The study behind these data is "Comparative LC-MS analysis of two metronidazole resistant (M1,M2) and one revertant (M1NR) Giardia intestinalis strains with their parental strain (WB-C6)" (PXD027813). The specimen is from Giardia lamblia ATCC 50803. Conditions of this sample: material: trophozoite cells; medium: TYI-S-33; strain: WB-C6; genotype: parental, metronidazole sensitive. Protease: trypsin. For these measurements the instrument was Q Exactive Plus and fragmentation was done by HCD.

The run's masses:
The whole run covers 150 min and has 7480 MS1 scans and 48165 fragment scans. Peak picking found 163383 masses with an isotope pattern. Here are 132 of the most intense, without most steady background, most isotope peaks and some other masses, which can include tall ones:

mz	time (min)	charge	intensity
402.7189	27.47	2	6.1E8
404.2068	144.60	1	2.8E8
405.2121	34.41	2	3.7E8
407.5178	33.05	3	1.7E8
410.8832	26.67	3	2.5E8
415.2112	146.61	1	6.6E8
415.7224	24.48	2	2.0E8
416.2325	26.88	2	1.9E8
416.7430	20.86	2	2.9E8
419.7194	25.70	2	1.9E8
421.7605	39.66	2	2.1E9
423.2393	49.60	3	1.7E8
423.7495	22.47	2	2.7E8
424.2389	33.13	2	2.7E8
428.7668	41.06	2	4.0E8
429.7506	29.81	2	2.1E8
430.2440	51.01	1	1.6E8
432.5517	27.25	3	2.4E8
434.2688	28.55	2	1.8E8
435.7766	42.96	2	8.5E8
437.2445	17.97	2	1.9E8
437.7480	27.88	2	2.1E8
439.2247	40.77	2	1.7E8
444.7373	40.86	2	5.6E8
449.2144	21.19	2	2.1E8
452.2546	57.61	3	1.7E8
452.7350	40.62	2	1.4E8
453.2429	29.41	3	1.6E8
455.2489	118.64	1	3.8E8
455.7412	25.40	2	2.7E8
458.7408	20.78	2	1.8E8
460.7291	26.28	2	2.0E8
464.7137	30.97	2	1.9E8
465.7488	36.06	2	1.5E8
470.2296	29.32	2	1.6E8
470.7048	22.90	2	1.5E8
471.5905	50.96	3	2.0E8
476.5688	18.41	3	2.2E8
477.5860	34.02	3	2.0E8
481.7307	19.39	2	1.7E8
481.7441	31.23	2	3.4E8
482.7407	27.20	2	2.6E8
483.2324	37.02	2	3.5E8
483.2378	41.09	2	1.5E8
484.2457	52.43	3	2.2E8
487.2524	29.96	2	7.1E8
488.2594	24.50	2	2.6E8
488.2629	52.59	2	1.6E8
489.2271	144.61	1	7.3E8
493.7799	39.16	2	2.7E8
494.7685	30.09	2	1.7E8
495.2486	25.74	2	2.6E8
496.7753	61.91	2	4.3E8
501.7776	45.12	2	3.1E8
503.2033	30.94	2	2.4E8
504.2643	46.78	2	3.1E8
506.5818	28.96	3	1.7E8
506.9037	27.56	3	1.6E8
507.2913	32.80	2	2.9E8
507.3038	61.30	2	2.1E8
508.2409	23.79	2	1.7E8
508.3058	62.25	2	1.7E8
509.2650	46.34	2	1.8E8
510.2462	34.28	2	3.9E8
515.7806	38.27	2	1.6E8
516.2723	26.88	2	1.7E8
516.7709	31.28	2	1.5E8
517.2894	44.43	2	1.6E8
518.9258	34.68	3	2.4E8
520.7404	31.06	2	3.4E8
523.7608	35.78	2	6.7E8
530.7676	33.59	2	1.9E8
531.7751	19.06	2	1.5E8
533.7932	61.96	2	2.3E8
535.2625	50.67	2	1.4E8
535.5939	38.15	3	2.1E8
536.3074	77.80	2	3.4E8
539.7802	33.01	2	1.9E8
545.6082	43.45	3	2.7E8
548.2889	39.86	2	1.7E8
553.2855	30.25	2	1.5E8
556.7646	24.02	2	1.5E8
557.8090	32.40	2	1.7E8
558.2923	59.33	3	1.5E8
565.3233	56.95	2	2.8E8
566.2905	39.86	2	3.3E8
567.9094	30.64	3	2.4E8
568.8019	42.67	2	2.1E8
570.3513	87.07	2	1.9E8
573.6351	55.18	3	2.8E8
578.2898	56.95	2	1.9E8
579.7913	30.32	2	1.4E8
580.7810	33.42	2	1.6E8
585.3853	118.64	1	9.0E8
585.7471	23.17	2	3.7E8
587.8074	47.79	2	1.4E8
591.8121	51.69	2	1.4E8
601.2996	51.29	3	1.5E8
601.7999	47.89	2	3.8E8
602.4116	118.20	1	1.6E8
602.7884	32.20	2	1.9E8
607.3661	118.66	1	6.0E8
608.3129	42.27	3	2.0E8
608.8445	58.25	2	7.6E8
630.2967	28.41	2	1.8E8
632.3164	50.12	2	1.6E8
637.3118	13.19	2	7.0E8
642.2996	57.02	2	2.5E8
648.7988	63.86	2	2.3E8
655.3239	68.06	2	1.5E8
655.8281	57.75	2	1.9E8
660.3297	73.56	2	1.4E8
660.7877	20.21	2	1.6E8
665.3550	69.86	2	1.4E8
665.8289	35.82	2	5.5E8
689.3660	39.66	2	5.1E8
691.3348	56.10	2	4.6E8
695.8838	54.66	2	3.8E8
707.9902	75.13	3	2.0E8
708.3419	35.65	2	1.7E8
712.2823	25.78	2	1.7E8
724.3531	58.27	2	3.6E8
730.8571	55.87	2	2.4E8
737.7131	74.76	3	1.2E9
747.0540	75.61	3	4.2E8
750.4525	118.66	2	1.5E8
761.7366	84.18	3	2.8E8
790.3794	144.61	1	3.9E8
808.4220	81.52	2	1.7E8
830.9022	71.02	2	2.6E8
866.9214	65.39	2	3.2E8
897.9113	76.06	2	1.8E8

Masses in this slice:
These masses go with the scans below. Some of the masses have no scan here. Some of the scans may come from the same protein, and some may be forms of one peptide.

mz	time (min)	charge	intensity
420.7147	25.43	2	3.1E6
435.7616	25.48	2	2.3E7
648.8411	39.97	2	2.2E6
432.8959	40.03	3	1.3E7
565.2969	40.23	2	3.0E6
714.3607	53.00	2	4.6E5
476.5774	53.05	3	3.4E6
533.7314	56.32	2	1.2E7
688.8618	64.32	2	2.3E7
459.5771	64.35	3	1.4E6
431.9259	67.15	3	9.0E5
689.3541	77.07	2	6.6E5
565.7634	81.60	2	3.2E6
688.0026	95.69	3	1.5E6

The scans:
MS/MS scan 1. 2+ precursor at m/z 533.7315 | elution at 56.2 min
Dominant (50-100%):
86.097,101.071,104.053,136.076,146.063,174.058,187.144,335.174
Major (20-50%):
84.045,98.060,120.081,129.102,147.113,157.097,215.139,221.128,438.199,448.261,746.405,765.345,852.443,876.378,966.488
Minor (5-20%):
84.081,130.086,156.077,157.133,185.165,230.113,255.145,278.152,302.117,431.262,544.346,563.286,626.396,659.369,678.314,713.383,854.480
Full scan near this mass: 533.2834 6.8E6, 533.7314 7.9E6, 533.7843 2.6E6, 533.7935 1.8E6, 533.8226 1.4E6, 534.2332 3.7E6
What it could be:
1) [Acetyl]-MQSDDIGMK | confident, 99%
From: 40S ribosomal protein S21 (GL50803_007082, A8B484)
Ions assigned: L/I immonium at 86.097, Q immonium at 101.071, a1 at 146.063, M immonium at 104.053, y3 at 335.174, b1 at 174.058, y1 at 147.113, y7 at 765.345, y8-H2O 2+ at 438.199, y1-H2O at 129.102, Q-NH3 immonium at 84.045, y4 at 448.261, y8-NH3 at 876.378, K-NH3 immonium at 84.081, y1-NH3 at 130.086, y6 at 678.314, b2 at 302.117, y2 at 278.152, y5 at 563.286
Further peaks fit a co-eluting peptide: VGYSDLGGLGK, charge 2, m/z 533.28; its peaks: b2 at 157.097, y5 at 431.262, y6 at 544.346, y7 at 659.369, y8 at 746.405, y10 at 966.488

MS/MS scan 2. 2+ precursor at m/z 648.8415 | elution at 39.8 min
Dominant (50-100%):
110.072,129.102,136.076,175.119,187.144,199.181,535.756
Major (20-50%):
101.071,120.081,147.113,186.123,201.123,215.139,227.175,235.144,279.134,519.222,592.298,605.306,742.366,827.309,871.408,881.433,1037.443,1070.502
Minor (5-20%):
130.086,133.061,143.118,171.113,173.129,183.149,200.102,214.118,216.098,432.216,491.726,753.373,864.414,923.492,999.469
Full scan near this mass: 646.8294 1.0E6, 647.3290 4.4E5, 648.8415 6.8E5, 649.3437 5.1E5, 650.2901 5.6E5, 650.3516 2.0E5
What it could be:
1) LLAQEHGLMER | confident, 99%
From: 40S ribosomal protein S21 (GL50803_007082, A8B484)
Ions assigned: y9 2+ at 535.756, a2 at 199.181, y1 at 175.119, H immonium at 110.072, Q immonium at 101.071, b2 at 227.175, y9 at 1070.502, y6 at 742.366, y5 at 605.306, y7 at 871.408, y10 2+ at 592.298, y8-NH3 2+ at 491.726, y8 at 999.469

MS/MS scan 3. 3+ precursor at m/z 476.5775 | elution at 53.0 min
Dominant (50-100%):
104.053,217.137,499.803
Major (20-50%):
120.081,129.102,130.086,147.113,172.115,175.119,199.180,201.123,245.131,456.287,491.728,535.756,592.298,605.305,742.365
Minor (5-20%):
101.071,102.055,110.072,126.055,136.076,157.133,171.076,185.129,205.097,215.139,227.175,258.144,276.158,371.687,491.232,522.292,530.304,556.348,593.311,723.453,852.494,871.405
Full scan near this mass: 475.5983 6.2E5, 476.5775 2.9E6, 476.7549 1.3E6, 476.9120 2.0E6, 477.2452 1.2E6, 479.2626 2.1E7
Compared with scan 2, the neutral mass is about 131.04 Da heavier. The peaks in common include scan 2's y1, y5, y6, y7, y9 2+ and y10 2+.
What it could be:
1) MLLAQEHGLMER | confident, 99%
From: 40S ribosomal protein S21 (GL50803_007082, A8B484)
Ions assigned: a2 at 217.137, M immonium at 104.053, y9 2+ at 535.756, y10 2+ at 592.298, y5 at 605.305, y1 at 175.119, y6 at 742.365, LL-CO internal at 199.180, b2 at 245.131, y8-NH3 2+ at 491.728, y7 at 871.405, E immonium at 102.055, Q immonium at 101.071, H immonium at 110.072, LL internal at 227.175, y6 2+ at 371.687, LA internal at 185.129, LA-CO internal at 157.133, y8-H2O 2+ at 491.232

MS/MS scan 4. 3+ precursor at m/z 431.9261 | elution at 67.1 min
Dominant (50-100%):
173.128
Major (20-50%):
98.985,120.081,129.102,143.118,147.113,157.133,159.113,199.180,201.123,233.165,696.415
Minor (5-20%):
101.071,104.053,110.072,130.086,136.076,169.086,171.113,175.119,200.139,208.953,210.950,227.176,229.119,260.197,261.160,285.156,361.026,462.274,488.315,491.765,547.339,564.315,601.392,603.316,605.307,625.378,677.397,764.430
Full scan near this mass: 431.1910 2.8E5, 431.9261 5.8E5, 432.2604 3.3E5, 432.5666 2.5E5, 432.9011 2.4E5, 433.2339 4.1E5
What it could be:
1) TVGLNLAHSLLR | confident, 99%
From: Coatomer gamma subunit (GL50803_005603, A8BVR5)
Ions assigned: a2 at 173.128, y6 at 696.415, b2 at 201.123, y5 at 625.378, y1 at 175.119, y4 at 488.315, GLN internal at 285.156, H immonium at 110.072, y8 2+ at 462.274

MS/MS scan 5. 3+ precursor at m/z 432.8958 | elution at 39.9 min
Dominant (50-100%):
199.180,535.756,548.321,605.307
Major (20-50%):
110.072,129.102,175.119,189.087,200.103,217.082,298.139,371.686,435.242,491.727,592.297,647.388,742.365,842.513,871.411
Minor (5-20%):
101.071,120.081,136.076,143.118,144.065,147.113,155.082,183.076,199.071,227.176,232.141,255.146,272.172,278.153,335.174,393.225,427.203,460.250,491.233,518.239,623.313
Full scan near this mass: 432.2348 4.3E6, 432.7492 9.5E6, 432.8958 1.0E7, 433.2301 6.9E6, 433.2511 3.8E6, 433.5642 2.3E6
The same neutral mass as scan 2, in a different charge state and at about the same time. Shared peaks include that scan's b2, y1, y5, y6, y7, y9 2+ and y10 2+.
What it could be:
1) LLAQEHGLMER | confident, 99%
From: 40S ribosomal protein S21 (GL50803_007082, A8B484)
Ions assigned: y9 2+ at 535.756, a2 at 199.180, y5 at 605.307, y6 at 742.365, y1 at 175.119, y8-NH3 2+ at 491.727, y7 at 871.411, y10 2+ at 592.297, y6 2+ at 371.686, AQ internal at 200.103, H immonium at 110.072, b2 at 227.176, y8-H2O 2+ at 491.233, Q immonium at 101.071, y7-H2O 2+ at 427.203

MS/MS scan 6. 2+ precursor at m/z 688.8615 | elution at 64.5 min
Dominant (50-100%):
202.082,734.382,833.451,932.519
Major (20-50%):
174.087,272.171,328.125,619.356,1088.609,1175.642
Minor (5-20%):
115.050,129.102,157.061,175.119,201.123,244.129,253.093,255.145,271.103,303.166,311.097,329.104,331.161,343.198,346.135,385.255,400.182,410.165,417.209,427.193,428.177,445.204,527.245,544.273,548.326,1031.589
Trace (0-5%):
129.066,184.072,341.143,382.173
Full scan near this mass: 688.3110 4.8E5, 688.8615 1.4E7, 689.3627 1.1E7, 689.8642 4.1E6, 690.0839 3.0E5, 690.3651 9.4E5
What it could be:
1) NSSGVVVDAYIPR | confident, 99%
From: 40S ribosomal protein S21 (GL50803_007082, A8B484)
Ions assigned: y8 at 932.519, y7 at 833.451, b2 at 202.082, y6 at 734.382, y5 at 619.356, y2 at 272.171, y10 at 1088.609, y11 at 1175.642, a2 at 174.087, b4-H2O at 328.125, b4 at 346.135, b5 at 445.204, b5-NH3 at 428.177, a5 at 417.209, y9 at 1031.589, y3 at 385.255, SGV internal at 244.129, b3-H2O at 271.103, b5-H2O at 427.193, y2-NH3 at 255.145, b6 at 544.273, y1 at 175.119, b6-NH3 at 527.245, SSGV internal at 331.161, SGVV internal at 343.198, b2-H2O at 184.072

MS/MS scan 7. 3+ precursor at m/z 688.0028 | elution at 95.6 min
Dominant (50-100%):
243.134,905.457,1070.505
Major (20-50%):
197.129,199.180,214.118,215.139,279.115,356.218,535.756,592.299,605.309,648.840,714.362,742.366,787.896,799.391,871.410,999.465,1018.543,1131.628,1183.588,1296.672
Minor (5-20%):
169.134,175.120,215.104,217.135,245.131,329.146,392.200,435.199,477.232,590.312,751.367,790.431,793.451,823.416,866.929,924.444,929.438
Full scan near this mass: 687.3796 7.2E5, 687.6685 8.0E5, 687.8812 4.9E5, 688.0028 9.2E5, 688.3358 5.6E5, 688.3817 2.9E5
What it could be:
1) GGVDSAFMLLAQEHGLMER selected as M+1 | confident, 99%
From: 40S ribosomal protein S21 (GL50803_007082, A8B484)
Ions assigned: y9 at 1070.505, y10 at 1183.588, y8 at 999.465, y6 at 742.366, y5 at 605.309, y12 2+ at 714.362, y11 2+ at 648.840, y7 at 871.410, y10 2+ at 592.299, y13 2+ at 787.896, b3 at 214.118, y9 2+ at 535.756, FM internal at 279.115, y11 at 1296.672, b4 at 329.146, VD internal at 215.104, y14 2+ at 823.416, y16 2+ at 924.444, ML internal at 245.131, FML internal at 392.200, y15 2+ at 866.929, ML-CO internal at 217.135, y1 at 175.120, y3 at 435.199

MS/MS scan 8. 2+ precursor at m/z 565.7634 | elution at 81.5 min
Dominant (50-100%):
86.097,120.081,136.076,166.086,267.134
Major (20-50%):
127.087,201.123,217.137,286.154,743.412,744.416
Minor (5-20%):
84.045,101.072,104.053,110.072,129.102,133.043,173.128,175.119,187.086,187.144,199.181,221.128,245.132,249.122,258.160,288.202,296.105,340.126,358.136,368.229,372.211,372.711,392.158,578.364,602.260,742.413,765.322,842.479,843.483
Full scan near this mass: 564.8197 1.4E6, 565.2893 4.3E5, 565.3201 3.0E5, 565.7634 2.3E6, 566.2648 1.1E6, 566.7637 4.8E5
What it could be:
1) MIENNYVTF | confident, 99%
From: 40S ribosomal protein S21 (GL50803_007082, A8B484)
Ions assigned: y1 at 166.086, L/I immonium at 86.097, y2 at 267.134, F immonium at 120.081, Y immonium at 136.076, VT internal at 201.123, a2 at 217.137, b5 at 602.260, M immonium at 104.053, y2-H2O at 249.122, b6 at 765.322, b2 at 245.132, NNY internal at 392.158, E-H2O immonium at 84.045, ENN-H2O internal at 340.126, ENN internal at 358.136, VT-CO internal at 173.128

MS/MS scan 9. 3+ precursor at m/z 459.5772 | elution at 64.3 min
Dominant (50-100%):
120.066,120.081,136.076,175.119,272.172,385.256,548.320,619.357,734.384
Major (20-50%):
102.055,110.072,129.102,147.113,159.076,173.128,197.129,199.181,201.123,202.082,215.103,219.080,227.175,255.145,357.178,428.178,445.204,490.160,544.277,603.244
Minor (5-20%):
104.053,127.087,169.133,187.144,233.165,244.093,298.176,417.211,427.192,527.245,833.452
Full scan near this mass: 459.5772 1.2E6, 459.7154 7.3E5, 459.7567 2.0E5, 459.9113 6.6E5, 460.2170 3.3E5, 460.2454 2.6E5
Same neutral mass as scan 6, at another charge and at about the same time. Shared peaks include that scan's b5, b6, y1, y2, y3, y5, y6 and y7.
What it could be:
1) NSSGVVVDAYIPR | confident, 99%
From: 40S ribosomal protein S21 (GL50803_007082, A8B484)
Ions assigned: y6 at 734.384, Y immonium at 136.076, y4 at 548.320, y2 at 272.172, y5 at 619.357, y3 at 385.256, y1 at 175.119, b5 at 445.204, y2-NH3 at 255.145, VD internal at 215.103, b2 at 202.082, b6 at 544.277, b5-NH3 at 428.178, b6-NH3 at 527.245, a5 at 417.211, b5-H2O at 427.192, y7 at 833.452

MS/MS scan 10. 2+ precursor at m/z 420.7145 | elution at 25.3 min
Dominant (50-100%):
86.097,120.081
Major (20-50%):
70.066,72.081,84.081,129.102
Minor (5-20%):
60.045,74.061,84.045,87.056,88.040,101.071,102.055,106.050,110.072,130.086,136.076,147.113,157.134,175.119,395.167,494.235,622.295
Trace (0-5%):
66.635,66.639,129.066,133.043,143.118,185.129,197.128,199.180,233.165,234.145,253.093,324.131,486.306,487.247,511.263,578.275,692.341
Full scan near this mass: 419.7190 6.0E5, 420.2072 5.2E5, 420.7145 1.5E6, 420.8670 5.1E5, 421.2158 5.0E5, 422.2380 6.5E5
What it could be:
1) DHAAVQLS | fairly confident, 85%
From: 40S ribosomal protein S21 (GL50803_007082, A8B484)
Ions assigned: L/I immonium at 86.097, V immonium at 72.081, Q-NH3 immonium at 84.045, Q immonium at 101.071, b5 at 494.235, y1 at 106.050, b4 at 395.167, H immonium at 110.072, S immonium at 60.045, b6 at 622.295, a1 at 88.040, b3 at 324.131, b2 at 253.093

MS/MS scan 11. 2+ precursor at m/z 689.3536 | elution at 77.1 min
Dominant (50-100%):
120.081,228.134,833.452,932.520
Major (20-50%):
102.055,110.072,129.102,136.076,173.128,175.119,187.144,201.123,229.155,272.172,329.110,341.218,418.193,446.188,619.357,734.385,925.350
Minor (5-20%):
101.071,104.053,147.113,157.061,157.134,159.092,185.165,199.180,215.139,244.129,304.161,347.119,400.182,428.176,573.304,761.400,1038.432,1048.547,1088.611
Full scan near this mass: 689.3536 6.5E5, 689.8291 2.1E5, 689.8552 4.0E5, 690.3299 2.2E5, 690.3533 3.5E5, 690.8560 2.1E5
Against scan 9, this peptide measures about 0.98 Da heavier. Shared peaks include that scan's y1, y2, y5, y6 and y7. Shifted by that mass: that scan's b5 to 446.188.
What it could be:
1) N[Deamidated]SSGVVVDAYIPR | confident, 98%
From: 40S ribosomal protein S21 (GL50803_007082, A8B484)
Ions assigned: y8 at 932.520, y7 at 833.452, y6 at 734.385, Y immonium at 136.076, y5 at 619.357, y2 at 272.172, b5 at 446.188, y1 at 175.119, a5 at 418.193, b4-H2O at 329.110, SGV internal at 244.129, b5-H2O at 428.176, y10 at 1088.611, b4 at 347.119

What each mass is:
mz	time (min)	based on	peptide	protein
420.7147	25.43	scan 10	DHAAVQLS	40S ribosomal protein S21 (A8B484)
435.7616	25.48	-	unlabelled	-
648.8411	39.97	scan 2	LLAQEHGLMER	40S ribosomal protein S21 (A8B484)
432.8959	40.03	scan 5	LLAQEHGLMER	40S ribosomal protein S21 (A8B484)
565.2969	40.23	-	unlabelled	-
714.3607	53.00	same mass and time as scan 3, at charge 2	MLLAQEHGLMER	40S ribosomal protein S21 (A8B484)
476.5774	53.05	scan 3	MLLAQEHGLMER	40S ribosomal protein S21 (A8B484)
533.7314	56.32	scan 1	[Acetyl]-MQSDDIGMK	40S ribosomal protein S21 (A8B484)
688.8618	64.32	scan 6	NSSGVVVDAYIPR	40S ribosomal protein S21 (A8B484)
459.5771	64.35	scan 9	NSSGVVVDAYIPR	40S ribosomal protein S21 (A8B484)
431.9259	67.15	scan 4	TVGLNLAHSLLR	Coatomer gamma subunit (A8BVR5)
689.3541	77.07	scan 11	N[Deamidated]SSGVVVDAYIPR	40S ribosomal protein S21 (A8B484)
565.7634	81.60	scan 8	MIENNYVTF	40S ribosomal protein S21 (A8B484)
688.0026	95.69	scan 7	GGVDSAFMLLAQEHGLMER selected as M+1	40S ribosomal protein S21 (A8B484)

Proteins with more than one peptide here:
- Scans 1, 2, 3, 5, 6, 7, 8, 9, 10 and 11: 7 peptides of 40S ribosomal protein S21 (GL50803_007082, A8B484). These scans cover residues 1-22, 35-42, 52-60 and 70-88 of its 89 residues.